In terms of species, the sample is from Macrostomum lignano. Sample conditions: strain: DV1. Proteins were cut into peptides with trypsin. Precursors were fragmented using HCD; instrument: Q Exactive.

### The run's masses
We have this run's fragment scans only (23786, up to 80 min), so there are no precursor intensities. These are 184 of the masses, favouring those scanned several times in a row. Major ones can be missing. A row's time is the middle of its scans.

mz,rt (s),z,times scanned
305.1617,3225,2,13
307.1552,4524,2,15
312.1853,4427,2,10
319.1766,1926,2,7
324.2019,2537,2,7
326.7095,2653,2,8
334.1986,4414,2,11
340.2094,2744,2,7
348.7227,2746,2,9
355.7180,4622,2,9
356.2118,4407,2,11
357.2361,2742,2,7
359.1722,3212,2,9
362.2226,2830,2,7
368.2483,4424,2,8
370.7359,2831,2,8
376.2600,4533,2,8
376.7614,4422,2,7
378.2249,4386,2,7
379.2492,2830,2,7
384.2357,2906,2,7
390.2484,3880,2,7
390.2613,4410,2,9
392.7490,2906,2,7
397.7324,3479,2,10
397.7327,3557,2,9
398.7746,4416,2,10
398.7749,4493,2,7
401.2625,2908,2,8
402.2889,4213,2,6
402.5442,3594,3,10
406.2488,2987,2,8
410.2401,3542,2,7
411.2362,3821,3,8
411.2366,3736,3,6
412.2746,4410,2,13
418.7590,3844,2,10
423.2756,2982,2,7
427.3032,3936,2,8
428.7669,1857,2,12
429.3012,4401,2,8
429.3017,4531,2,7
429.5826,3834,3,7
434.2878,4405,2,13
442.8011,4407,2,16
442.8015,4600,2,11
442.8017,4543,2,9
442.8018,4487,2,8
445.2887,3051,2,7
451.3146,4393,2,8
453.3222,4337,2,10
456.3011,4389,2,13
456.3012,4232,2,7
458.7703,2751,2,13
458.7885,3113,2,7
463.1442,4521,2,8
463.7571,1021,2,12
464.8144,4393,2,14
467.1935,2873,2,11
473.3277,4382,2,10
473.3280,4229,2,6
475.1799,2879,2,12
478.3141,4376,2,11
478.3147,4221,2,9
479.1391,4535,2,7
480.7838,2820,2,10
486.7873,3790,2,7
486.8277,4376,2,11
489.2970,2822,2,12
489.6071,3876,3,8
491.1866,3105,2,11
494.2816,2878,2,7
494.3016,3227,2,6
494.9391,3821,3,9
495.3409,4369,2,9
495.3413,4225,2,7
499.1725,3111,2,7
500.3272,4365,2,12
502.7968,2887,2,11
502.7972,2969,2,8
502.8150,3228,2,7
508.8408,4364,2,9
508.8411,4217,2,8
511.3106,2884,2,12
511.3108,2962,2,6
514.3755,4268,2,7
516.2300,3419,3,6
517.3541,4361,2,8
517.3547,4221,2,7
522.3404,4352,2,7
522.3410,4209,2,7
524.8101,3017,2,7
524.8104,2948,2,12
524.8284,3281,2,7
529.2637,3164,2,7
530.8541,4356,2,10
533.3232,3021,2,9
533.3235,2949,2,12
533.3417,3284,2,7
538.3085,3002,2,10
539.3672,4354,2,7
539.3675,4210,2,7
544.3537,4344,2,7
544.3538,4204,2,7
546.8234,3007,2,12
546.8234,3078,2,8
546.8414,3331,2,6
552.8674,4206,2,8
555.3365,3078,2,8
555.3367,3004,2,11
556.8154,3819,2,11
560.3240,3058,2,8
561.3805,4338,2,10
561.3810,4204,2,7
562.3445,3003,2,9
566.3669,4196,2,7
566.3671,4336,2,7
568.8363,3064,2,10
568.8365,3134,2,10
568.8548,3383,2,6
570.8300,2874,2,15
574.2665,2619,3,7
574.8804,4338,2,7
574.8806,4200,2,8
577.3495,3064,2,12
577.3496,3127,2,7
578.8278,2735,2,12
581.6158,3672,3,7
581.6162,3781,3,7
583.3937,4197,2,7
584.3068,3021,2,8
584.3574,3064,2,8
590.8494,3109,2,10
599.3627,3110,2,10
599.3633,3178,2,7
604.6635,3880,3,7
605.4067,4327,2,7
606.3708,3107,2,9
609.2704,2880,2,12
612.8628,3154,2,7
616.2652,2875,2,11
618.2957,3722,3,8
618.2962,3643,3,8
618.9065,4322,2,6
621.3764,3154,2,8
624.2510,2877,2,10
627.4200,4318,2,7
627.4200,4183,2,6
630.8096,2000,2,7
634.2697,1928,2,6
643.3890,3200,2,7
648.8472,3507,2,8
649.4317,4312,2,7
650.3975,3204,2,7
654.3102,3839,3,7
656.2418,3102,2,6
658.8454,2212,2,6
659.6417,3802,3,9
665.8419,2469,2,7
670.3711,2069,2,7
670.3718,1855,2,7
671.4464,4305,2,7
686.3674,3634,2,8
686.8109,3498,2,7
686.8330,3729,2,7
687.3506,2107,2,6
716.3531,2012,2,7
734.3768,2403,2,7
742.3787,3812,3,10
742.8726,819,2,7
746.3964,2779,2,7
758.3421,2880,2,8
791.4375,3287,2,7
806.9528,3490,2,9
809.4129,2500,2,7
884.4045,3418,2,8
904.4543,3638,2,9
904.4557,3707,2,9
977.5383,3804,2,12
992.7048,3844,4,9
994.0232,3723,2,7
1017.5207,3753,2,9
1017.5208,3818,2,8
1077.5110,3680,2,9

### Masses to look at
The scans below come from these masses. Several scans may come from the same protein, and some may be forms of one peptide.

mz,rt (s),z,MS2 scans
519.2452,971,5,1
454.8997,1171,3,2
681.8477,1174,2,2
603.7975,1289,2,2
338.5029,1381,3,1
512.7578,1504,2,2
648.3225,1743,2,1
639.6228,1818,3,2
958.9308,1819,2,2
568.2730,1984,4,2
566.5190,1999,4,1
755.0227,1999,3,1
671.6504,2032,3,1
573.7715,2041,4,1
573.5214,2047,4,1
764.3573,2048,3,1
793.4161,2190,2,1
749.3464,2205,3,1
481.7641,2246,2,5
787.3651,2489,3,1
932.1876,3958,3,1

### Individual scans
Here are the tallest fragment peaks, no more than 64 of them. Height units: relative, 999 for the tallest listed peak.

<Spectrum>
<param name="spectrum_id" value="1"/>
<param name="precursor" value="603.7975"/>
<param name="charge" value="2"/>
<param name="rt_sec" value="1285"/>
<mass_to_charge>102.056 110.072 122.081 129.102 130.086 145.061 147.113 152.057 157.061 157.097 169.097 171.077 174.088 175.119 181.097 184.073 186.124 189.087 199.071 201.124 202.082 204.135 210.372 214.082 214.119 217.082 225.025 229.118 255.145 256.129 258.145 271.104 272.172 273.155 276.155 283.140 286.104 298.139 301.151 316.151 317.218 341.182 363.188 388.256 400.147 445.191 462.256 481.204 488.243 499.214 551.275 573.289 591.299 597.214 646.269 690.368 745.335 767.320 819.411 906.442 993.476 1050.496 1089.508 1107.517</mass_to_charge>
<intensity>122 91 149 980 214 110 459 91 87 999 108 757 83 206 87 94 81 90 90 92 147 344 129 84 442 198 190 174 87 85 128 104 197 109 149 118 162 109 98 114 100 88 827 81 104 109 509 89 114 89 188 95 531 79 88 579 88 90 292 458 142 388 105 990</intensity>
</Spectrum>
Shortlist:
  VGGSSEVEVSEK: 99%
Source protein: Heat shock protein 60 (A0A1I8JF38)
Peak labels:
* 102.056 = imm. E
* 129.102 = a2
* 130.086 = y1-NH3
* 145.061 = int. GS
* 147.113 = y1
* 157.097 = b2
* 184.073 = int. GGS-H2O
* 186.124 = a3
* 189.087 = int. SE-CO
* 199.071 = int. SE-H2O
* 201.124 = int. EV-CO
* 202.082 = int. GGS
* 214.119 = b3
* 217.082 = int. SE
* 229.118 = int. EV
* 258.145 = y2-H2O
* 273.155 = a4
* 276.155 = y2
* 283.140 = b4-H2O
* 298.139 = int. SEV-H2O
* 301.151 = b4
* 316.151 = int. SEV
* 363.188 = y3
* 445.191 = int. SEVE
* 462.256 = y4
* 499.214 = b6-H2O
* 573.289 = y5-H2O
* 591.299 = y5
* 690.368 = y6
* 745.335 = b8
* 819.411 = y7
* 906.442 = y8
* 993.476 = y9
* 1050.496 = y10
* 1089.508 = y11-H2O
* 1107.517 = y11

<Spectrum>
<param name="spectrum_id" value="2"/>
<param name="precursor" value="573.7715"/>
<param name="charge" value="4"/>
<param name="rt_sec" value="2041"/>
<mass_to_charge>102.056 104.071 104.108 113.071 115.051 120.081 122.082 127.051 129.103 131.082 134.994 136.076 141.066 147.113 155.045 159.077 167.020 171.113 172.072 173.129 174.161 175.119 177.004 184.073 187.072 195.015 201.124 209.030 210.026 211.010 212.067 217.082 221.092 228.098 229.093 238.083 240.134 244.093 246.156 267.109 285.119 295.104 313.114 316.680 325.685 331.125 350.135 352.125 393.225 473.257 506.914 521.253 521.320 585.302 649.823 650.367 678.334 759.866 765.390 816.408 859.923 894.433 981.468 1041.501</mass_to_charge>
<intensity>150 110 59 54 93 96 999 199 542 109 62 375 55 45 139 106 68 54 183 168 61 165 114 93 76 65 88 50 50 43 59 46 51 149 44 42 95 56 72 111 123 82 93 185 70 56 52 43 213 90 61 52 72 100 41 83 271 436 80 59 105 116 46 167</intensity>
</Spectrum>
Shortlist:
  GNGTGGESIYGEKFEDEKFAR picked at isotope +1: 99%
Source protein: peptidylprolyl isomerase (A0A1I8I3L9)
Peak labels:
* 102.056 = imm. E
* 115.051 = int. GG
* 120.081 = imm. F
* 131.082 = int. GT-CO
* 136.076 = imm. Y
* 141.066 = int. GT-H2O
* 155.045 = b2-NH3
* 159.077 = int. GT
* 172.072 = b2
* 173.129 = int. SI-CO
* 175.119 = y1
* 187.072 = int. GE
* 201.124 = int. SI
* 212.067 = b3-NH3
* 217.082 = int. ES
* 221.092 = int. YG
* 229.093 = b3
* 244.093 = int. GGE
* 246.156 = y2
* 313.114 = b4-NH3
* 316.680 = y5-H2O²⁺
* 325.685 = y5²⁺
* 331.125 = int. GGES
* 350.135 = int. YGE
* 393.225 = y3
* 506.914 = y12³⁺
* 521.253 = y8²⁺
* 521.320 = y4
* 585.302 = y9²⁺
* 649.823 = y10²⁺
* 650.367 = y5
* 678.334 = y11²⁺
* 759.866 = y12²⁺
* 765.390 = y6
* 816.408 = y13²⁺
* 859.923 = y14²⁺
* 894.433 = y7
* 981.468 = y17²⁺
* 1041.501 = y8

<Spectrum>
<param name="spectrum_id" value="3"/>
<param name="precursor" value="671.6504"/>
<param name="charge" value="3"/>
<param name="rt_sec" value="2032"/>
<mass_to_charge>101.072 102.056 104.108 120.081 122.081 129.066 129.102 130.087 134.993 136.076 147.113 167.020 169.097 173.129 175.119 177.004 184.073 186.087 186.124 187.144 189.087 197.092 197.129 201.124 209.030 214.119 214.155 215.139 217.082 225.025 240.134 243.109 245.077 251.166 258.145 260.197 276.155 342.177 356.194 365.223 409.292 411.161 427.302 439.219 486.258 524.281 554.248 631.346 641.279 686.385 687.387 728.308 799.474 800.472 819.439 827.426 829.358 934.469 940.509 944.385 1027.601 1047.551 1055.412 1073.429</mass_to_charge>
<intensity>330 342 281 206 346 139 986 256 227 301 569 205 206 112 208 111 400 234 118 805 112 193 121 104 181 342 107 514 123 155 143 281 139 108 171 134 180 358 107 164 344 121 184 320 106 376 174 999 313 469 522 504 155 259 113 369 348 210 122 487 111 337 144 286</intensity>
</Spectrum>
Shortlist:
  VNQIKDEIEDTSSDYEK: 99%
Source protein: Heat shock protein 60 (A0A1I8JF38)
Peak labels:
* 101.072 = imm. Q
* 102.056 = imm. E
* 129.102 = y1-H2O
* 130.087 = y1-NH3
* 136.076 = imm. Y
* 147.113 = y1
* 186.124 = a2
* 197.092 = b2-NH3
* 214.119 = b2
* 258.145 = y2-H2O
* 276.155 = y2
* 342.177 = b3
* 356.194 = int. NQI
* 439.219 = y3
* 486.258 = int. IKDE
* 554.248 = y4
* 641.279 = y5
* 728.308 = y6
* 827.426 = b7
* 829.358 = y7
* 940.509 = b8
* 944.385 = y8
* 1055.412 = y9-H2O
* 1073.429 = y9

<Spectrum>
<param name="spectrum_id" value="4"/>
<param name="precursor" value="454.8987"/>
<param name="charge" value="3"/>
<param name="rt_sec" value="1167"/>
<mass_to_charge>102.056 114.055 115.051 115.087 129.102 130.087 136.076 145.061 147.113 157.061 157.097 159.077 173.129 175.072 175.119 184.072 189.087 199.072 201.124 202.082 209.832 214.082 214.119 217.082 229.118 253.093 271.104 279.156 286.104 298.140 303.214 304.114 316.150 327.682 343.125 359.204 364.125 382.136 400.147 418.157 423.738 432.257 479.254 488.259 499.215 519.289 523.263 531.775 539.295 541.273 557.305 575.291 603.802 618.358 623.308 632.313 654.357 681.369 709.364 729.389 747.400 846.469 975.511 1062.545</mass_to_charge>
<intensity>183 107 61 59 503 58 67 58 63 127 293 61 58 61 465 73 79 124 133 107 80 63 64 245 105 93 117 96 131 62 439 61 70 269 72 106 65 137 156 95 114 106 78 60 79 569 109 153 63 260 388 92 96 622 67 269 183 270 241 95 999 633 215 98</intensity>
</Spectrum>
Compared with scan 1, this peptide measures about 156.09 Da heavier. Recurring here: that scan's b2 and b3. Moved by the same mass: scan 1's y1 to 303.214 (y2 here), y2 to 432.257 (y3 here), y3 to 519.289 (y4 here), y4 to 618.358 (y5 here), y5 to 747.400 (y6 here).
Shortlist:
  VGGSSEVEVSEKR: 99%
Source protein: Heat shock protein 60 (A0A1I8JF38)
Peak labels:
* 102.056 = imm. E
* 115.051 = int. GG
* 129.102 = a2
* 145.061 = int. GS
* 157.061 = int. SS-H2O
* 157.097 = b2
* 175.072 = int. SS
* 175.119 = y1
* 184.072 = int. GGS-H2O
* 189.087 = int. SE-CO
* 199.072 = int. SE-H2O
* 201.124 = int. EV-CO
* 202.082 = int. GGS
* 214.119 = b3
* 217.082 = int. SE
* 229.118 = int. EV
* 286.104 = int. SSE-H2O
* 298.140 = int. SEV-H2O
* 303.214 = y2
* 304.114 = int. SSE
* 316.150 = int. SEV
* 423.738 = y7²⁺
* 432.257 = y3
* 479.254 = y8-H2O²⁺
* 488.259 = y8²⁺
* 499.215 = b6-H2O
* 519.289 = y4
* 523.263 = y9-NH3²⁺
* 531.775 = y9²⁺
* 575.291 = y10²⁺
* 603.802 = y11²⁺
* 618.358 = y5
* 623.308 = y12-H2O²⁺
* 632.313 = y12²⁺
* 729.389 = y6-H2O
* 747.400 = y6
* 846.469 = y7
* 975.511 = y8
* 1062.545 = y9

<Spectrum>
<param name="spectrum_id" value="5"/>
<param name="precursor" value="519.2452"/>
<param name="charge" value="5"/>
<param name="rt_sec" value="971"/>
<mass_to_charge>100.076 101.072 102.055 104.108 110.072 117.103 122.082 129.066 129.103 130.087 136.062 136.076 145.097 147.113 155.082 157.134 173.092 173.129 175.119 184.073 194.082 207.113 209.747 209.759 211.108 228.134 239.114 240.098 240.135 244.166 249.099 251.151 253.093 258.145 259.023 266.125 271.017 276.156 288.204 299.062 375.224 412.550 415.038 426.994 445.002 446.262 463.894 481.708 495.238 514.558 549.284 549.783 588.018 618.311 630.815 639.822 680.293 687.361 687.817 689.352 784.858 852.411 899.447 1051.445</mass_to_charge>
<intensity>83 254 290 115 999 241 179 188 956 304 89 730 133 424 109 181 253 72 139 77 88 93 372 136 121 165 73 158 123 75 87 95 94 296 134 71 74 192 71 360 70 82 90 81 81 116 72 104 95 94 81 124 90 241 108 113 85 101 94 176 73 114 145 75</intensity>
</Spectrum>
Shortlist:
  VQQQQHSSTAENHQHYAGDAVEK: 90%
Source protein: Coronin (A0A1I8G460)
Peak labels:
* 101.072 = imm. Q
* 102.055 = imm. E
* 110.072 = imm. H
* 129.103 = y1-H2O
* 130.087 = y1-NH3
* 136.076 = imm. Y
* 147.113 = y1
* 211.108 = b2-NH3
* 228.134 = b2
* 258.145 = y2-H2O
* 276.156 = y2
* 375.224 = y3
* 446.262 = y4
* 495.238 = y9²⁺
* 618.311 = y6
* 689.352 = y7
* 784.858 = y14²⁺
* 852.411 = y8

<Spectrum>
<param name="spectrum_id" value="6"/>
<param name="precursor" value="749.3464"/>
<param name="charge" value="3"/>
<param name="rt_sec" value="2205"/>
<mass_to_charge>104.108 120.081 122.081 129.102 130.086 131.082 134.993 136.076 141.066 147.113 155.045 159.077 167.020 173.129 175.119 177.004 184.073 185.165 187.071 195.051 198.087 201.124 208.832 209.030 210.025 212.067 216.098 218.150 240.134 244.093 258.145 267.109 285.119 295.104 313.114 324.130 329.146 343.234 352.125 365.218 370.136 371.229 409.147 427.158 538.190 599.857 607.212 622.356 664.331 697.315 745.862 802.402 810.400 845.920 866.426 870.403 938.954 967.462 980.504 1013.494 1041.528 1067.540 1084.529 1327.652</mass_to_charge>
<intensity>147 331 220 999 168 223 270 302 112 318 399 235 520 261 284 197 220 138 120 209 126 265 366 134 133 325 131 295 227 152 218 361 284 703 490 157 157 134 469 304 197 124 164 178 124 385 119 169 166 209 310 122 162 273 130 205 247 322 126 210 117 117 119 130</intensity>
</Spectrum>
Shortlist:
  GN[Ammonia-loss]GTGGESIYGEKFEDEKFAK: 75%
  anything else: 25%
Source protein: a variant or close relative of peptidylprolyl isomerase (A0A1I8I3L9), if the peptide is right
Peak labels:
* 120.081 = imm. F
* 129.102 = y1-H2O
* 130.086 = y1-NH3
* 131.082 = int. GT-CO
* 136.076 = imm. Y
* 141.066 = int. GT-H2O
* 147.113 = y1
* 155.045 = b2
* 159.077 = int. GT
* 184.073 = a3
* 187.071 = int. GE
* 198.087 = int. GTG-H2O
* 201.124 = y2-NH3
* 212.067 = b3
* 216.098 = int. GTG
* 218.150 = y2
* 240.134 = int. EK-H2O
* 244.093 = int. GGE
* 258.145 = int. EK
* 285.119 = a4
* 295.104 = b4-H2O
* 313.114 = b4
* 352.125 = b5-H2O
* 365.218 = y3
* 370.136 = b5
* 409.147 = b6-H2O
* 427.158 = b6
* 538.190 = b7-H2O
* 622.356 = y5
* 664.331 = y11²⁺
* 745.862 = y12²⁺
* 802.402 = y13²⁺
* 845.920 = y14²⁺
* 866.426 = y7
* 938.954 = y16²⁺
* 967.462 = y17²⁺
* 1013.494 = y8
* 1327.652 = y11

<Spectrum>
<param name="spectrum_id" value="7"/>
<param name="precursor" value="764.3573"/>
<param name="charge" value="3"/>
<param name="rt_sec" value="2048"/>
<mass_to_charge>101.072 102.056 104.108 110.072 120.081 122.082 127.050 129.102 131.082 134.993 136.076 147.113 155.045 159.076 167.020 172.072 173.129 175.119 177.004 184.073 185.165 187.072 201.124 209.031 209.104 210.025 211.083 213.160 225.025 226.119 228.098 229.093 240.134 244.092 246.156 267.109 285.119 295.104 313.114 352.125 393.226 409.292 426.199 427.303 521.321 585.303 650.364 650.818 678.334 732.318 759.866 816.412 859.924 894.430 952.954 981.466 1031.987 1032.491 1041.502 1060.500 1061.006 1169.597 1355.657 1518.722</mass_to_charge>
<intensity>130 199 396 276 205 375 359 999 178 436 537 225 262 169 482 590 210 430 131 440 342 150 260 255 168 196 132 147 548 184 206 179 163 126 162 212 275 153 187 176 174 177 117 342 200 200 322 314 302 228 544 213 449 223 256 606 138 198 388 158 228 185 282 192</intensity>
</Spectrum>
Shortlist:
  GNGTGGESIYGEKFEDEKFAR: 99%
Source protein: peptidylprolyl isomerase (A0A1I8I3L9)
Peak labels:
* 102.056 = imm. E
* 120.081 = imm. F
* 131.082 = int. GT-CO
* 136.076 = imm. Y
* 155.045 = b2-NH3
* 159.076 = int. GT
* 172.072 = b2
* 173.129 = int. SI-CO
* 175.119 = y1
* 187.072 = int. GE
* 201.124 = int. SI
* 211.083 = b3-H2O
* 229.093 = b3
* 244.092 = int. GGE
* 246.156 = y2
* 313.114 = b4-NH3
* 393.226 = y3
* 521.321 = y4
* 585.303 = y9²⁺
* 650.364 = y5
* 678.334 = y11²⁺
* 759.866 = y12²⁺
* 816.412 = y13²⁺
* 859.924 = y14²⁺
* 894.430 = y7
* 952.954 = y16²⁺
* 981.466 = y17²⁺
* 1031.987 = y18²⁺
* 1032.491 = y18²⁺ iso1
* 1041.502 = y8
* 1060.500 = y19²⁺
* 1061.006 = y19²⁺ iso1
* 1169.597 = y9
* 1355.657 = y11
* 1518.722 = y12

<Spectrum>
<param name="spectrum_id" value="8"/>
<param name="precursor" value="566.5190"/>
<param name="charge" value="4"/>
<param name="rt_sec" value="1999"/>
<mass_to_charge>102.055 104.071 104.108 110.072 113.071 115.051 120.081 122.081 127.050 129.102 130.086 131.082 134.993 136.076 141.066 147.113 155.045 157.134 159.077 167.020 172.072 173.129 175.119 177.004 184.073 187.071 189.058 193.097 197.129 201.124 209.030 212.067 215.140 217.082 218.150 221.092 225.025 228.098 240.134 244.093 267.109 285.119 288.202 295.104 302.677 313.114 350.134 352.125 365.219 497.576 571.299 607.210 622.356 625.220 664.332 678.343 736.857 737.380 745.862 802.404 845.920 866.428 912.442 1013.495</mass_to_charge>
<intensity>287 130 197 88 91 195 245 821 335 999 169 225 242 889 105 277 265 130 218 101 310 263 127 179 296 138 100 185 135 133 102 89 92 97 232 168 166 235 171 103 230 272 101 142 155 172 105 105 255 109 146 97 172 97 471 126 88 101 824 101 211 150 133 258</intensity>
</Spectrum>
Shortlist:
  GNGTGGESIYGEKFEDEKFAK: 99%
Source protein: a variant or close relative of peptidylprolyl isomerase (A0A1I8I3L9)
Peak labels:
* 102.055 = imm. E
* 115.051 = int. GG
* 120.081 = imm. F
* 129.102 = y1-H2O
* 130.086 = y1-NH3
* 131.082 = int. GT-CO
* 136.076 = imm. Y
* 141.066 = int. GT-H2O
* 147.113 = y1
* 155.045 = b2-NH3
* 159.077 = int. GT
* 172.072 = b2
* 187.071 = int. GE
* 193.097 = int. YG-CO
* 201.124 = y2-NH3
* 212.067 = b3-NH3
* 217.082 = int. ES
* 218.150 = y2
* 221.092 = int. YG
* 244.093 = int. GGE
* 302.677 = y5-H2O²⁺
* 313.114 = b4-NH3
* 350.134 = int. YGE
* 365.219 = y3
* 497.576 = y12³⁺
* 571.299 = y9²⁺
* 622.356 = y5
* 664.332 = y11²⁺
* 736.857 = y12-H2O²⁺
* 737.380 = y6
* 745.862 = y12²⁺
* 802.404 = y13²⁺
* 845.920 = y14²⁺
* 866.428 = y7
* 1013.495 = y8

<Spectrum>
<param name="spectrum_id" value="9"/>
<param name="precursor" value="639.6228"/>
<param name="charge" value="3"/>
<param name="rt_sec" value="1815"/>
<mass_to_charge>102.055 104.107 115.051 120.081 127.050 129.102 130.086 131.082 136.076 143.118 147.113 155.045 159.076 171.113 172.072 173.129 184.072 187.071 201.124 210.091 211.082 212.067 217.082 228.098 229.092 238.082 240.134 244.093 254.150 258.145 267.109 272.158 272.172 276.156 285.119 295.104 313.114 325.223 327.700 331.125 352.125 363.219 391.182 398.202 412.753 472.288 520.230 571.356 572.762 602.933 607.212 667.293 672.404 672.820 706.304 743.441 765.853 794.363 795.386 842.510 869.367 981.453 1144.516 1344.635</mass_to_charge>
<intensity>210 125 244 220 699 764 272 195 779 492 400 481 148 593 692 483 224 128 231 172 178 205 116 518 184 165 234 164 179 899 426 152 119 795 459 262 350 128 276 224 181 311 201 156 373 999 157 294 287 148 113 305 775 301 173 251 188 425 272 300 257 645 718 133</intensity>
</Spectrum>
Compared with scan 8, this peptide measures about 346.20 Da lighter. The peaks in common include that scan's b2 and y1. Moved by the same mass, divided by the ion's charge: that scan's y5 to 276.156 (y2 here), y6 to 391.182 (y3 here), y7 to 520.230 (y4 here), y8 to 667.293 (y5 here), y9²⁺ to 398.202 (y6²⁺ here).
Shortlist:
  GNGTGGESIYGEKFEDEK: 99%
Source protein: peptidylprolyl isomerase (A0A1I8I3L9)
Peak labels:
* 102.055 = imm. E
* 115.051 = int. GG
* 120.081 = imm. F
* 129.102 = y1-H2O
* 130.086 = y1-NH3
* 131.082 = int. GT-CO
* 136.076 = imm. Y
* 147.113 = y1
* 155.045 = b2-NH3
* 159.076 = int. GT
* 172.072 = b2
* 173.129 = int. SI-CO
* 187.071 = int. GE
* 201.124 = int. SI
* 211.082 = b3-H2O
* 212.067 = b3-NH3
* 217.082 = int. ES
* 229.092 = b3
* 244.093 = int. GGE
* 258.145 = y2-H2O
* 276.156 = y2
* 313.114 = b4-NH3
* 331.125 = int. GGES
* 391.182 = y3
* 398.202 = y6²⁺
* 520.230 = y4
* 572.762 = y9²⁺
* 667.293 = y5
* 672.820 = y11²⁺
* 765.853 = y13²⁺
* 794.363 = y14²⁺
* 795.386 = y6
* 981.453 = y8
* 1144.516 = y9
* 1344.635 = y11

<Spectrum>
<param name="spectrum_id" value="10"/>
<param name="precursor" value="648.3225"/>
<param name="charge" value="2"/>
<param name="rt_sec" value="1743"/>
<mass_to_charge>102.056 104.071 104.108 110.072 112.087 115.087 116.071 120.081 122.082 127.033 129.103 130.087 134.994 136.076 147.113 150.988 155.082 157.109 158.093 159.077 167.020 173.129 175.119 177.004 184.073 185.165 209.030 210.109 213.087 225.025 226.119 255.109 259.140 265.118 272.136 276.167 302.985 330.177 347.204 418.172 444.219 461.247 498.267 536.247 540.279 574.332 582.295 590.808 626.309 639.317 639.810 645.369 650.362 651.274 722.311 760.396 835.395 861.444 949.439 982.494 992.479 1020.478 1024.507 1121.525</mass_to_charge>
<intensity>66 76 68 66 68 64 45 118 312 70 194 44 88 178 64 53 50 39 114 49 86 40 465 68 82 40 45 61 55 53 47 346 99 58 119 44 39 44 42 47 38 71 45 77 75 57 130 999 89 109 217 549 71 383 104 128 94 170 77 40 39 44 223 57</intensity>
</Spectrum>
Shortlist:
  DRYTDALNATR: 99%
Source protein: Heat shock protein 60 (A0A1I8JF38)
Peak labels:
* 112.087 = imm. R-NH3
* 136.076 = imm. Y
* 157.109 = y1-H2O
* 158.093 = y1-NH3
* 175.119 = y1
* 255.109 = b2-NH3
* 259.140 = y2-NH3
* 265.118 = int. YT
* 272.136 = b2
* 276.167 = y2
* 330.177 = y3-NH3
* 347.204 = y3
* 418.172 = b3-NH3
* 444.219 = y4-NH3
* 461.247 = y4
* 536.247 = b4
* 574.332 = y5
* 582.295 = y10-NH3²⁺
* 590.808 = y10²⁺
* 639.317 = p-H2O²⁺
* 639.810 = p-NH3²⁺
* 645.369 = y6
* 651.274 = b5
* 722.311 = b6
* 760.396 = y7
* 835.395 = b7
* 861.444 = y8
* 949.439 = b8
* 992.479 = a9
* 1020.478 = b9
* 1024.507 = y9
* 1121.525 = b10

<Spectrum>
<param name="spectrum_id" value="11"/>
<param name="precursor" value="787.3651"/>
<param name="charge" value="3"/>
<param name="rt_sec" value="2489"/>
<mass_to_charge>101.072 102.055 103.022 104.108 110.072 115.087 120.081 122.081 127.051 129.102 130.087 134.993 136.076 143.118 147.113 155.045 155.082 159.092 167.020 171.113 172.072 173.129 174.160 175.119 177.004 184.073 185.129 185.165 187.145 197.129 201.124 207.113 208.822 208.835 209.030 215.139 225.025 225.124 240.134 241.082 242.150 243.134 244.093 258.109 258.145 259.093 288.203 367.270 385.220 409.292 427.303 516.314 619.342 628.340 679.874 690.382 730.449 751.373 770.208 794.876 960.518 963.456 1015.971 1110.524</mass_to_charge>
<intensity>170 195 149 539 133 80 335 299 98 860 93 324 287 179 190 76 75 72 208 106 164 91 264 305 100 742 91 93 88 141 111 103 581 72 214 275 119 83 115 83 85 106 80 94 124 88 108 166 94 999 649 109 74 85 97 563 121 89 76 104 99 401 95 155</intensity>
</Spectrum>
Shortlist:
  GNGTGGESIYGEKFPDENFSVR: 90%
Source protein: a variant or close relative of peptidylprolyl isomerase (A0A1I8I3L9)
Peak labels:
* 102.055 = imm. E
* 120.081 = imm. F
* 136.076 = imm. Y
* 155.045 = b2-NH3
* 172.072 = b2
* 175.119 = y1
* 751.373 = y6
* 963.456 = y8
* 1015.971 = y18²⁺
* 1110.524 = y9

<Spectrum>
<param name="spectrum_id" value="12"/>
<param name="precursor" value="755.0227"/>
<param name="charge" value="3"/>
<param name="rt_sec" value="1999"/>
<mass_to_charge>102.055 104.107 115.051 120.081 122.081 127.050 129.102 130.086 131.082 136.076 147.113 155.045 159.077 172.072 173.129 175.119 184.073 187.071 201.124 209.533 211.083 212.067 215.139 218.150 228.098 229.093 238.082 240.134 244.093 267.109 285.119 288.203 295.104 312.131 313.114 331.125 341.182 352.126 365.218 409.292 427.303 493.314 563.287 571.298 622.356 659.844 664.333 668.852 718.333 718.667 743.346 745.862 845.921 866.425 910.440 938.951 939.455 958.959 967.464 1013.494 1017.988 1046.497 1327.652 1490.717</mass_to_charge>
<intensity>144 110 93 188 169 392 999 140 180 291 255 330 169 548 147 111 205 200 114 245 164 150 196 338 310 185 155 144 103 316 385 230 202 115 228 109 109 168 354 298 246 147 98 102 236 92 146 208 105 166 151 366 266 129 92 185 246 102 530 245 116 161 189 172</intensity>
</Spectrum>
Same neutral mass as scan 8, in a different charge state and at about the same time. Shared peaks include that scan's y3, y5, y7, y8, y9²⁺, y11²⁺, y12²⁺ and y14²⁺.
Shortlist:
  GNGTGGESIYGEKFEDEKFAK: 99%
Source protein: a variant or close relative of peptidylprolyl isomerase (A0A1I8I3L9)
Peak labels:
* 102.055 = imm. E
* 115.051 = int. GG
* 120.081 = imm. F
* 129.102 = y1-H2O
* 130.086 = y1-NH3
* 131.082 = int. GT-CO
* 136.076 = imm. Y
* 147.113 = y1
* 155.045 = b2-NH3
* 159.077 = int. GT
* 172.072 = b2
* 187.071 = int. GE
* 201.124 = y2-NH3
* 211.083 = b3-H2O
* 212.067 = b3-NH3
* 218.150 = y2
* 229.093 = b3
* 244.093 = int. GGE
* 312.131 = b4-H2O
* 313.114 = b4-NH3
* 331.125 = int. GGES
* 365.218 = y3
* 493.314 = y4
* 571.298 = y9²⁺
* 622.356 = y5
* 664.333 = y11²⁺
* 745.862 = y12²⁺
* 845.921 = y14²⁺
* 866.425 = y7
* 910.440 = y15²⁺
* 938.951 = y16²⁺
* 939.455 = y16²⁺ iso1
* 958.959 = y17-NH3²⁺
* 967.464 = y17²⁺
* 1013.494 = y8
* 1017.988 = y18²⁺
* 1046.497 = y19²⁺
* 1327.652 = y11
* 1490.717 = y12

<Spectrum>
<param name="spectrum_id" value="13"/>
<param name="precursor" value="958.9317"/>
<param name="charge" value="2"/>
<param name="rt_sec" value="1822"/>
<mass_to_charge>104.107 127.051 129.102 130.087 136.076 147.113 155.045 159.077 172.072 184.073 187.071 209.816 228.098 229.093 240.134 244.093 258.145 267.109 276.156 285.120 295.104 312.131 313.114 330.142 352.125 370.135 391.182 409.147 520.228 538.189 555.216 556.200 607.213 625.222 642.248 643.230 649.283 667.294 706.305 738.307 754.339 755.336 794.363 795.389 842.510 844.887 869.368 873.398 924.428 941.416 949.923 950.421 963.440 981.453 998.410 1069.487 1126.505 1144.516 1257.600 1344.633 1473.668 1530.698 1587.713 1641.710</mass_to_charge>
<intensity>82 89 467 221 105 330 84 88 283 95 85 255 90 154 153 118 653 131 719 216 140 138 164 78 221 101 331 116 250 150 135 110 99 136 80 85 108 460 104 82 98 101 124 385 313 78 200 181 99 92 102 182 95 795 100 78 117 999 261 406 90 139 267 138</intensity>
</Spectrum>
Same neutral mass as scan 9, at another charge and at about the same time. Recurring here: scan 9's y3, y4, y5, y6, y8, y9, y11 and y14²⁺.
Shortlist:
  GNGTGGESIYGEKFEDEK: 99%
Source protein: peptidylprolyl isomerase (A0A1I8I3L9)
Peak labels:
* 129.102 = y1-H2O
* 130.087 = y1-NH3
* 136.076 = imm. Y
* 147.113 = y1
* 155.045 = b2-NH3
* 159.077 = int. GT
* 172.072 = b2
* 187.071 = int. GE
* 229.093 = b3
* 244.093 = int. GGE
* 258.145 = y2-H2O
* 276.156 = y2
* 312.131 = b4-H2O
* 313.114 = b4-NH3
* 330.142 = b4
* 370.135 = b5-NH3
* 391.182 = y3
* 520.228 = y4
* 555.216 = b7-H2O
* 556.200 = b7-NH3
* 642.248 = b8-H2O
* 643.230 = b8-NH3
* 649.283 = y5-H2O
* 667.294 = y5
* 755.336 = b9-H2O
* 794.363 = y14²⁺
* 795.389 = y6
* 844.887 = y15²⁺
* 873.398 = y16²⁺
* 924.428 = y7
* 949.923 = p-H2O²⁺
* 950.421 = p-NH3²⁺
* 963.440 = y8-H2O
* 981.453 = y8
* 1126.505 = y9-H2O
* 1144.516 = y9
* 1257.600 = y10
* 1344.633 = y11
* 1473.668 = y12
* 1530.698 = y13
* 1587.713 = y14
* 1641.710 = b16

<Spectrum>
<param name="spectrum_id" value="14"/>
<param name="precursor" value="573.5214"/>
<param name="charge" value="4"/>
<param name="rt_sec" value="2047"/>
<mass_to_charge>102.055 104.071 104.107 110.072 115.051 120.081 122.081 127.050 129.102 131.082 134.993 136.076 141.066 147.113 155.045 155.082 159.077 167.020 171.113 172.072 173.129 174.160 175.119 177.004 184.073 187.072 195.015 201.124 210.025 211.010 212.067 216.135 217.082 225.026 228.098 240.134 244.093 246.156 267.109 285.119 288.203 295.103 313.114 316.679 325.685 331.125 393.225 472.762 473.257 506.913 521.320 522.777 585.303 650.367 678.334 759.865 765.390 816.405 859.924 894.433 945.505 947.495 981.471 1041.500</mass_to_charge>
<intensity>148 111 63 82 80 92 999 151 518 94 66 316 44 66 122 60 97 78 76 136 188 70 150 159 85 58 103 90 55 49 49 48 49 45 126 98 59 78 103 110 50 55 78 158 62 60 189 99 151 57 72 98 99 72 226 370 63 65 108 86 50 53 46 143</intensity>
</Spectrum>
The same neutral mass as scan 7, at another charge and at about the same time. Shared peaks include that scan's y7, y8, y9²⁺, y11²⁺, y12²⁺, y13²⁺, y14²⁺ and y17²⁺.
Shortlist:
  GNGTGGESIYGEKFEDEKFAR: 99%
Source protein: peptidylprolyl isomerase (A0A1I8I3L9)
Peak labels:
* 102.055 = imm. E
* 120.081 = imm. F
* 136.076 = imm. Y
* 155.045 = b2-NH3
* 172.072 = b2
* 175.119 = y1
* 212.067 = b3-NH3
* 244.093 = int. GGE
* 246.156 = y2
* 313.114 = b4-NH3
* 316.679 = y5-H2O²⁺
* 325.685 = y5²⁺
* 331.125 = int. GGES
* 393.225 = y3
* 506.913 = y12³⁺
* 521.320 = y4
* 585.303 = y9²⁺
* 650.367 = y5
* 678.334 = y11²⁺
* 759.865 = y12²⁺
* 765.390 = y6
* 816.405 = y13²⁺
* 859.924 = y14²⁺
* 894.433 = y7
* 981.471 = y17²⁺
* 1041.500 = y8

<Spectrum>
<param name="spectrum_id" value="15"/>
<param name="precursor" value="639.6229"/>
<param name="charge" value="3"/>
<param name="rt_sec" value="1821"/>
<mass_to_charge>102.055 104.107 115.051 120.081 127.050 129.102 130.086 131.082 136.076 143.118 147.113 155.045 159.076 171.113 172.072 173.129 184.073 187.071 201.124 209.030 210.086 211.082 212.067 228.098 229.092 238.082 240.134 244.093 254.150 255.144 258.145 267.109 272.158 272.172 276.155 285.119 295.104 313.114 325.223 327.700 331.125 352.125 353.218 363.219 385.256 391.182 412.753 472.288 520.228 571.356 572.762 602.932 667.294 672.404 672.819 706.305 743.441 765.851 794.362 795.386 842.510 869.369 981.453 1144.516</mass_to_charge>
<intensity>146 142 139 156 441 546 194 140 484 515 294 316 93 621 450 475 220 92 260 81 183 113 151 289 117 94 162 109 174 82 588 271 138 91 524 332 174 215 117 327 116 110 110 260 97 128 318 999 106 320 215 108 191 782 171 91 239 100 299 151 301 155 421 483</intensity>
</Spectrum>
Same precursor as scan 9 and at about the same time. Recurring here: scan 9's y5, y6, y8, y9, y9²⁺, y11²⁺, y13²⁺ and y14²⁺.
Shortlist:
  GNGTGGESIYGEKFEDEK: 99%
Source protein: peptidylprolyl isomerase (A0A1I8I3L9)
Peak labels:
* 102.055 = imm. E
* 120.081 = imm. F
* 129.102 = y1-H2O
* 130.086 = y1-NH3
* 136.076 = imm. Y
* 147.113 = y1
* 155.045 = b2-NH3
* 172.072 = b2
* 211.082 = b3-H2O
* 212.067 = b3-NH3
* 229.092 = b3
* 244.093 = int. GGE
* 258.145 = y2-H2O
* 276.155 = y2
* 313.114 = b4-NH3
* 331.125 = int. GGES
* 391.182 = y3
* 520.228 = y4
* 572.762 = y9²⁺
* 667.294 = y5
* 672.819 = y11²⁺
* 765.851 = y13²⁺
* 794.362 = y14²⁺
* 795.386 = y6
* 981.453 = y8
* 1144.516 = y9

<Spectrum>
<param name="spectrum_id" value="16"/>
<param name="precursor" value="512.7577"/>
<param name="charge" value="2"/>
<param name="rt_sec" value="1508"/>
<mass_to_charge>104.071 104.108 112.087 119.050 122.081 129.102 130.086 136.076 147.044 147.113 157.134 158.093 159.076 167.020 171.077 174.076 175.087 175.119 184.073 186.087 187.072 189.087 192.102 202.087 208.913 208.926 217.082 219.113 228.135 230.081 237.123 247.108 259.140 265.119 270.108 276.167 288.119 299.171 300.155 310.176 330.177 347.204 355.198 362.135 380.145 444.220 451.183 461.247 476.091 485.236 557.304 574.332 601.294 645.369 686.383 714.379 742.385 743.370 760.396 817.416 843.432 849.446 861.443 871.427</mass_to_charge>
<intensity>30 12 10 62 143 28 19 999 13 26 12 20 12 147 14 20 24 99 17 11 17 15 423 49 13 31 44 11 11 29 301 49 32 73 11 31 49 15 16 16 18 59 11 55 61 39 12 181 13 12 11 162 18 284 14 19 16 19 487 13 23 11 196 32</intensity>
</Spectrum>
Compared with scan 10, this peptide measures about 271.13 Da lighter. Recurring here: that scan's y1, y2, y3, y4, y5, y6, y7 and y8. Moved by the same mass: that scan's b4 to 265.119 (b2 here), b5 to 380.145 (b3 here), b6 to 451.183 (b4 here).
Shortlist:
  YTDALNATR: 99%
Source protein: Heat shock protein 60 (A0A1I8JF38)
Peak labels:
* 112.087 = imm. R-NH3
* 136.076 = imm. Y
* 158.093 = y1-NH3
* 159.076 = int. DA-CO
* 175.119 = y1
* 186.087 = int. NA
* 187.072 = int. DA
* 189.087 = int. TD-CO
* 217.082 = int. TD
* 228.135 = int. LN
* 237.123 = a2
* 247.108 = b2-H2O
* 259.140 = y2-NH3
* 265.119 = b2
* 270.108 = int. TDA-H2O
* 276.167 = y2
* 288.119 = int. TDA
* 299.171 = int. ALN
* 300.155 = int. DAL
* 330.177 = y3-NH3
* 347.204 = y3
* 362.135 = b3-H2O
* 380.145 = b3
* 444.220 = y4-NH3
* 451.183 = b4
* 461.247 = y4
* 557.304 = y5-NH3
* 574.332 = y5
* 645.369 = y6
* 742.385 = y7-H2O
* 743.370 = y7-NH3
* 760.396 = y7
* 843.432 = y8-H2O
* 861.443 = y8

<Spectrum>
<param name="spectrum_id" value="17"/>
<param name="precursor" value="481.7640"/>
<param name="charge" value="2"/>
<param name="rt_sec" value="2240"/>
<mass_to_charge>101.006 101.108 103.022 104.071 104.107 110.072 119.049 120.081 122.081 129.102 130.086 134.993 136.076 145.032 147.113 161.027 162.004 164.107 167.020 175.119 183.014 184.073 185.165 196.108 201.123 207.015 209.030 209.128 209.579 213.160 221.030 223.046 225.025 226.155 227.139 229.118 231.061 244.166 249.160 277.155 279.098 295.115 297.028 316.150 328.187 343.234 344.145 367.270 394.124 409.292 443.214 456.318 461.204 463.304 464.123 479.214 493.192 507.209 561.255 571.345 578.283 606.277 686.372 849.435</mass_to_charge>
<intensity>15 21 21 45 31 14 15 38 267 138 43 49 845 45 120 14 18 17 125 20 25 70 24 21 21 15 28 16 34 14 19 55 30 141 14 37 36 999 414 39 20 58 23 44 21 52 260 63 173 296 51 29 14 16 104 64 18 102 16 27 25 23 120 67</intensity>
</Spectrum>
Shortlist:
  LYDDLVPK: 99%
Source protein: peptidylprolyl isomerase (A0A1I8I3L9)
Peak labels:
* 101.108 = imm. K
* 129.102 = y1-H2O
* 130.086 = y1-NH3
* 136.076 = imm. Y
* 147.113 = y1
* 185.165 = int. LV-CO
* 201.123 = int. DL-CO
* 213.160 = int. LV
* 226.155 = y2-H2O
* 227.139 = y2-NH3
* 229.118 = int. DL
* 231.061 = int. DD
* 244.166 = y2
* 249.160 = a2
* 277.155 = b2
* 279.098 = int. YD
* 328.187 = int. DLV
* 343.234 = y3
* 344.145 = int. DDL
* 394.124 = int. YDD
* 443.214 = int. DDLV
* 456.318 = y4
* 479.214 = a4
* 507.209 = b4
* 571.345 = y5
* 686.372 = y6
* 849.435 = y7

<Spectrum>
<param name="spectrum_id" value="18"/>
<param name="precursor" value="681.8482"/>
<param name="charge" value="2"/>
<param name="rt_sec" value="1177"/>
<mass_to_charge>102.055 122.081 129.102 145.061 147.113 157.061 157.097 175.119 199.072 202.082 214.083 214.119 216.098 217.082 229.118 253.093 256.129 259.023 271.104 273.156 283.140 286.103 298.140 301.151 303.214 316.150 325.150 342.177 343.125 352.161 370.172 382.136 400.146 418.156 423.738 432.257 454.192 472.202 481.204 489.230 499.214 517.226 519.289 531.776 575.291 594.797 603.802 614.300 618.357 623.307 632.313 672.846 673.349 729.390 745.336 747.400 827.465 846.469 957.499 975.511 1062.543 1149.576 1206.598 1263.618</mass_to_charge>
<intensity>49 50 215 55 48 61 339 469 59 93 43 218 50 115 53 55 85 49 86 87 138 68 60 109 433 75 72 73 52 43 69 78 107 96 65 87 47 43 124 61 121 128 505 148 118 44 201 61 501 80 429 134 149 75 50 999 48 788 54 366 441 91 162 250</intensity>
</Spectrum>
The same neutral mass as scan 4, at another charge and at about the same time. Recurring here: scan 4's y7, y7²⁺, y8, y9, y9²⁺, y10²⁺, y11²⁺ and y12²⁺.
Shortlist:
  VGGSSEVEVSEKR: 99%
Source protein: Heat shock protein 60 (A0A1I8JF38)
Peak labels:
* 102.055 = imm. E
* 129.102 = a2
* 145.061 = int. GS
* 157.097 = b2
* 175.119 = y1
* 199.072 = int. SE-H2O
* 202.082 = int. GGS
* 214.119 = b3
* 217.082 = int. SE
* 229.118 = int. EV
* 273.156 = a4
* 283.140 = b4-H2O
* 298.140 = int. SEV-H2O
* 301.151 = b4
* 303.214 = y2
* 316.150 = int. SEV
* 370.172 = b5-H2O
* 423.738 = y7²⁺
* 432.257 = y3
* 489.230 = a6
* 499.214 = b6-H2O
* 517.226 = b6
* 519.289 = y4
* 531.776 = y9²⁺
* 575.291 = y10²⁺
* 594.797 = b12²⁺
* 603.802 = y11²⁺
* 618.357 = y5
* 623.307 = y12-H2O²⁺
* 632.313 = y12²⁺
* 672.846 = p-H2O²⁺
* 673.349 = p-H2O²⁺ iso1
* 729.390 = y6-H2O
* 745.336 = b8
* 747.400 = y6
* 846.469 = y7
* 957.499 = y8-H2O
* 975.511 = y8
* 1062.543 = y9
* 1149.576 = y10
* 1206.598 = y11
* 1263.618 = y12

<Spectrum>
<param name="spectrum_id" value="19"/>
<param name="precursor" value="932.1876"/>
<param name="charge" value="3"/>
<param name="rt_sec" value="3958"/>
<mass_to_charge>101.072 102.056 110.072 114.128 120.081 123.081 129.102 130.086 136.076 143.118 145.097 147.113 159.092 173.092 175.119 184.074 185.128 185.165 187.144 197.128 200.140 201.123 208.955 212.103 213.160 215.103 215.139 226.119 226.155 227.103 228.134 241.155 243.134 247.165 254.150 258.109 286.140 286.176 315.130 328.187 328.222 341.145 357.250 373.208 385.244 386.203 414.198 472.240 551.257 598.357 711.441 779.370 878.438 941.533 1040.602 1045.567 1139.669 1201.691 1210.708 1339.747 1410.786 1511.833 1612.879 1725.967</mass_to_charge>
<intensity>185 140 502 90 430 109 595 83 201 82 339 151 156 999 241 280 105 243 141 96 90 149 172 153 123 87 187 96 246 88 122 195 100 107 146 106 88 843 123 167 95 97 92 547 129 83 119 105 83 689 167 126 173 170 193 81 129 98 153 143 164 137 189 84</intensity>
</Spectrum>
Shortlist:
  TALVDAAGVASLLTTAEAVVTEIPKPEK: 99%
Source protein: Heat shock protein 60 (A0A1I8JF38)
Peak labels:
* 102.056 = imm. E
* 129.102 = y1-H2O
* 130.086 = y1-NH3
* 145.097 = a2
* 147.113 = y1
* 173.092 = b2
* 185.128 = int. AL
* 185.165 = int. LV-CO
* 187.144 = int. LT-CO
* 197.128 = int. LT-H2O
* 201.123 = int. SL
* 213.160 = int. LV
* 215.103 = int. VD
* 215.139 = int. LT
* 226.155 = int. PK
* 227.103 = int. PE
* 228.134 = int. AGV
* 243.134 = int. EI
* 258.109 = int. DAA
* 286.140 = int. VDA
* 286.176 = b3
* 315.130 = int. DAAG
* 328.187 = int. LVD
* 328.222 = int. LLT
* 357.250 = a4
* 373.208 = y3
* 385.244 = b4
* 598.357 = y5
* 711.441 = y6
* 941.533 = y8
* 1040.602 = y9
* 1139.669 = y10
* 1210.708 = y11
* 1339.747 = y12
* 1410.786 = y13
* 1511.833 = y14
* 1612.879 = y15
* 1725.967 = y16

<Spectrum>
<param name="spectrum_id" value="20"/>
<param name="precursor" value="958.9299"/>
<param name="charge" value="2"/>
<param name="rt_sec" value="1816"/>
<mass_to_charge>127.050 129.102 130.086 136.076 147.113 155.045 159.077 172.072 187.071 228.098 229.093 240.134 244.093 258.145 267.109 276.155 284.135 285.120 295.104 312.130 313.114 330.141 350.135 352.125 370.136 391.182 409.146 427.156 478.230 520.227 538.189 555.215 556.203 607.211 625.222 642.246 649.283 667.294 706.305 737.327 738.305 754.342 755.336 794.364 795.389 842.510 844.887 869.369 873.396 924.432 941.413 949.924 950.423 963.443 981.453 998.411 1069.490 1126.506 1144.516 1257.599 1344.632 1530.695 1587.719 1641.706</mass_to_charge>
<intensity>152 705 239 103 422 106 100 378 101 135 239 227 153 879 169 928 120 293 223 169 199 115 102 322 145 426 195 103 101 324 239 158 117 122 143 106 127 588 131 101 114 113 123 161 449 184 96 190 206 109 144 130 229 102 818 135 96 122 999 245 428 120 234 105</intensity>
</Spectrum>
Same neutral mass as scan 9, in a different charge state and at about the same time. The peaks in common include scan 9's y3, y4, y5, y6, y8, y9, y11 and y14²⁺.
Shortlist:
  GNGTGGESIYGEKFEDEK: 99%
Source protein: peptidylprolyl isomerase (A0A1I8I3L9)
Peak labels:
* 129.102 = y1-H2O
* 130.086 = y1-NH3
* 136.076 = imm. Y
* 147.113 = y1
* 155.045 = b2-NH3
* 159.077 = int. GT
* 172.072 = b2
* 187.071 = int. GE
* 229.093 = b3
* 244.093 = int. GGE
* 258.145 = y2-H2O
* 276.155 = y2
* 312.130 = b4-H2O
* 313.114 = b4-NH3
* 330.141 = b4
* 350.135 = int. YGE
* 370.136 = b5-NH3
* 391.182 = y3
* 427.156 = b6-NH3
* 478.230 = int. YGEK
* 520.227 = y4
* 555.215 = b7-H2O
* 556.203 = b7-NH3
* 642.246 = b8-H2O
* 649.283 = y5-H2O
* 667.294 = y5
* 755.336 = b9-H2O
* 794.364 = y14²⁺
* 795.389 = y6
* 844.887 = y15²⁺
* 873.396 = y16²⁺
* 924.432 = y7
* 949.924 = p-H2O²⁺
* 950.423 = p-NH3²⁺
* 963.443 = y8-H2O
* 981.453 = y8
* 1126.506 = y9-H2O
* 1144.516 = y9
* 1257.599 = y10
* 1344.632 = y11
* 1530.695 = y13
* 1587.719 = y14
* 1641.706 = b16

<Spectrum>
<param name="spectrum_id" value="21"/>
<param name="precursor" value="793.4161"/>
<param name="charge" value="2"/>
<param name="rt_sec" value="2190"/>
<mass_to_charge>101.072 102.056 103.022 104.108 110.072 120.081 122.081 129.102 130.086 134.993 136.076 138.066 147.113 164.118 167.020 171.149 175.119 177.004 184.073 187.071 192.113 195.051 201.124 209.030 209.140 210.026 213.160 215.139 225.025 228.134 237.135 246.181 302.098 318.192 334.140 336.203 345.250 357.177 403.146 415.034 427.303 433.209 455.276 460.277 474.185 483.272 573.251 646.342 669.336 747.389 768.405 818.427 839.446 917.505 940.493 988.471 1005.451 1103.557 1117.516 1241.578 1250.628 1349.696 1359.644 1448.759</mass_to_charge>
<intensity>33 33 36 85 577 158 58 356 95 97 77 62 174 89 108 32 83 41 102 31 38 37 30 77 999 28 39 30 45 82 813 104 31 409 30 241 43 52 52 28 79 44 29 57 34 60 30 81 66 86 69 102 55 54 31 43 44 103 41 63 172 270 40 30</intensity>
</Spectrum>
Shortlist:
  HVVFGEVATGEDVVK: 99%
Source protein: a variant or close relative of peptidylprolyl isomerase (A0A1I8I3L9)
Peak labels:
* 102.056 = imm. E
* 110.072 = imm. H
* 120.081 = imm. F
* 129.102 = y1-H2O
* 130.086 = y1-NH3
* 147.113 = y1
* 187.071 = int. GE
* 209.140 = a2
* 237.135 = b2
* 246.181 = y2
* 302.098 = int. GED
* 318.192 = b3-H2O
* 334.140 = int. FGE
* 336.203 = b3
* 345.250 = y3
* 357.177 = int. GEVA
* 403.146 = int. TGED
* 433.209 = int. VFGE
* 455.276 = a4
* 460.277 = y4
* 483.272 = b4
* 646.342 = y6
* 669.336 = b6
* 747.389 = y7
* 768.405 = b7
* 818.427 = y8
* 839.446 = b8
* 940.493 = b9
* 1103.557 = y11
* 1241.578 = b12
* 1250.628 = y12
* 1349.696 = y13
* 1448.759 = y14

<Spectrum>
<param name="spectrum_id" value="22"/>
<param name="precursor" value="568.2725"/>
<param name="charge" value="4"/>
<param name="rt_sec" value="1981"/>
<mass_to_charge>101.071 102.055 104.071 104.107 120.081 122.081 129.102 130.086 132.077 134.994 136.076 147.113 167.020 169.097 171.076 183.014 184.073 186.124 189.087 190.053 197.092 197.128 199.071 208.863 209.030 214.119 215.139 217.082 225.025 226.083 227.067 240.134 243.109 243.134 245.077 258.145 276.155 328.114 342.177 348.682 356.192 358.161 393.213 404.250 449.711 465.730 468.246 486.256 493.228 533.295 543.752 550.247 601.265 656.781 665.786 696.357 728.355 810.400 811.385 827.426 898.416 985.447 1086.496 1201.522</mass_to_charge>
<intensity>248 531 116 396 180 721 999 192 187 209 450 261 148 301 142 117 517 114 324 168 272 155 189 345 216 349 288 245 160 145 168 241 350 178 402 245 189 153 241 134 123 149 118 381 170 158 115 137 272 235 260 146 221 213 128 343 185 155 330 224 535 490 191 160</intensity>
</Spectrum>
Against scan 3, the neutral mass is about 257.13 Da heavier. Shared peaks include that scan's b2, b3, b7, y1 and y2. Shifted by that mass: scan 3's y3 to 696.357 (y5 here), y4 to 811.385 (y6 here), y5 to 898.416 (y7 here), y6 to 985.447 (y8 here), y7 to 1086.496 (y9 here).
Shortlist:
  VNQIKDEIEDTSSDYEKEK: 99%
Source protein: Heat shock protein 60 (A0A1I8JF38)
Peak labels:
* 101.071 = imm. Q
* 102.055 = imm. E
* 129.102 = y1-H2O
* 130.086 = y1-NH3
* 136.076 = imm. Y
* 147.113 = y1
* 171.076 = int. TS-H2O
* 186.124 = a2
* 189.087 = int. TS
* 197.092 = b2-NH3
* 199.071 = int. DT-H2O
* 214.119 = b2
* 215.139 = int. EI-CO
* 217.082 = int. DT
* 227.067 = int. DE-H2O
* 243.109 = int. NQ
* 243.134 = int. EI
* 245.077 = int. DE
* 258.145 = y2-H2O
* 276.155 = y2
* 342.177 = b3
* 348.682 = y5²⁺
* 356.192 = int. NQI
* 358.161 = int. DEI
* 404.250 = y3
* 449.711 = y7²⁺
* 486.256 = int. IKDE
* 493.228 = y8²⁺
* 533.295 = y4
* 543.752 = y9²⁺
* 550.247 = int. YEKE
* 601.265 = y10²⁺
* 656.781 = y11-H2O²⁺
* 665.786 = y11²⁺
* 696.357 = y5
* 810.400 = b7-NH3
* 811.385 = y6
* 827.426 = b7
* 898.416 = y7
* 985.447 = y8
* 1086.496 = y9
* 1201.522 = y10

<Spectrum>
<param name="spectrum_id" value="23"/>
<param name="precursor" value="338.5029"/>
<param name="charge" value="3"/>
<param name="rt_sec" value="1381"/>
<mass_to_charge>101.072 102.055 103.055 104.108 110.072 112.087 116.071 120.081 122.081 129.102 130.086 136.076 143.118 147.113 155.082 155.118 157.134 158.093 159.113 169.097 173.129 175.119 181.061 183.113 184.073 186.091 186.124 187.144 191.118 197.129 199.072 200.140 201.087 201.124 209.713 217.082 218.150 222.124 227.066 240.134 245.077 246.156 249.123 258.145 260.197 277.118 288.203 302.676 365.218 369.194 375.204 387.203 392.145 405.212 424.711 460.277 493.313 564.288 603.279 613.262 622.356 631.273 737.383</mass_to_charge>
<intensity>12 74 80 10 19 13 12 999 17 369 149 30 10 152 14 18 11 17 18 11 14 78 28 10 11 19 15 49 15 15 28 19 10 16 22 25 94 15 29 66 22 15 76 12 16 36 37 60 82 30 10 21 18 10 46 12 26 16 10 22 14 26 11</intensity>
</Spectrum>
Against scan 12, the neutral mass is about 1249.56 Da lighter. The peaks in common include that scan's y1, y2, y3, y4 and y5.
Shortlist:
  FEDEKFAK: 99%
Source protein: a variant or close relative of peptidylprolyl isomerase (A0A1I8I3L9)
Peak labels:
* 102.055 = imm. E
* 120.081 = imm. F
* 129.102 = y1-H2O
* 130.086 = y1-NH3
* 147.113 = y1
* 183.113 = y3²⁺
* 200.140 = y2-H2O
* 201.124 = y2-NH3
* 217.082 = int. ED-CO
* 218.150 = y2
* 227.066 = int. ED-H2O
* 240.134 = int. EK-H2O
* 245.077 = int. ED
* 249.123 = a2
* 258.145 = int. EK
* 277.118 = b2
* 302.676 = y5-H2O²⁺
* 365.218 = y3
* 369.194 = y6²⁺
* 387.203 = int. EKF-H2O
* 392.145 = b3
* 405.212 = int. EKF
* 424.711 = y7-H2O²⁺
* 493.313 = y4
* 622.356 = y5
* 631.273 = b5-H2O
* 737.383 = y6

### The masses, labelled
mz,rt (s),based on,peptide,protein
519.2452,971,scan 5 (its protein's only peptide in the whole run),VQQQQHSSTAENHQHYAGDAVEK,Coronin (A0A1I8G460) (rests on one peptide)
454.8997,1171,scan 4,VGGSSEVEVSEKR,Heat shock protein 60 (A0A1I8JF38)
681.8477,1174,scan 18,VGGSSEVEVSEKR,Heat shock protein 60 (A0A1I8JF38)
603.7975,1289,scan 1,VGGSSEVEVSEK,Heat shock protein 60 (A0A1I8JF38)
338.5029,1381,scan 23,FEDEKFAK,a variant or close relative of peptidylprolyl isomerase (A0A1I8I3L9)
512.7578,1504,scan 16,YTDALNATR,Heat shock protein 60 (A0A1I8JF38)
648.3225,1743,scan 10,DRYTDALNATR,Heat shock protein 60 (A0A1I8JF38)
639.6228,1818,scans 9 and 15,GNGTGGESIYGEKFEDEK,peptidylprolyl isomerase (A0A1I8I3L9)
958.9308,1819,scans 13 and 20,GNGTGGESIYGEKFEDEK,peptidylprolyl isomerase (A0A1I8I3L9)
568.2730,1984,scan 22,VNQIKDEIEDTSSDYEKEK,Heat shock protein 60 (A0A1I8JF38)
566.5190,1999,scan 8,GNGTGGESIYGEKFEDEKFAK,a variant or close relative of peptidylprolyl isomerase (A0A1I8I3L9)
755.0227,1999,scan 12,GNGTGGESIYGEKFEDEKFAK,a variant or close relative of peptidylprolyl isomerase (A0A1I8I3L9)
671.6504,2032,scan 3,VNQIKDEIEDTSSDYEK,Heat shock protein 60 (A0A1I8JF38)
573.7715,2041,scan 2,GNGTGGESIYGEKFEDEKFAR picked at isotope +1,peptidylprolyl isomerase (A0A1I8I3L9)
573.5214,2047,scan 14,GNGTGGESIYGEKFEDEKFAR,peptidylprolyl isomerase (A0A1I8I3L9)
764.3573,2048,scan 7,GNGTGGESIYGEKFEDEKFAR,peptidylprolyl isomerase (A0A1I8I3L9)
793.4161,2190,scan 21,HVVFGEVATGEDVVK,a variant or close relative of peptidylprolyl isomerase (A0A1I8I3L9)
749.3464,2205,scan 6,GN[Ammonia-loss]GTGGESIYGEKFEDEKFAK (uncertain),"a variant or close relative of peptidylprolyl isomerase (A0A1I8I3L9), if the peptide is right"
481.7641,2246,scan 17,LYDDLVPK,peptidylprolyl isomerase (A0A1I8I3L9)
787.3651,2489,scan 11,GNGTGGESIYGEKFPDENFSVR,a variant or close relative of peptidylprolyl isomerase (A0A1I8I3L9)
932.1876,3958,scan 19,TALVDAAGVASLLTTAEAVVTEIPKPEK,Heat shock protein 60 (A0A1I8JF38)

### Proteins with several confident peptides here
- Scans 1, 3, 4, 10, 16, 18, 19 and 22: 7 peptides of Heat shock protein 60 (A0A1I8JF38). These scans cover residues 374-392, 409-432 and 530-557 of its 584 residues.
- Scans 2, 7, 8, 9, 11, 12, 13, 14, 15, 17, 20, 21 and 23: 7 peptides of peptidylprolyl isomerase (A0A1I8I3L9) or of its close relatives. Scan 6 may belong here too.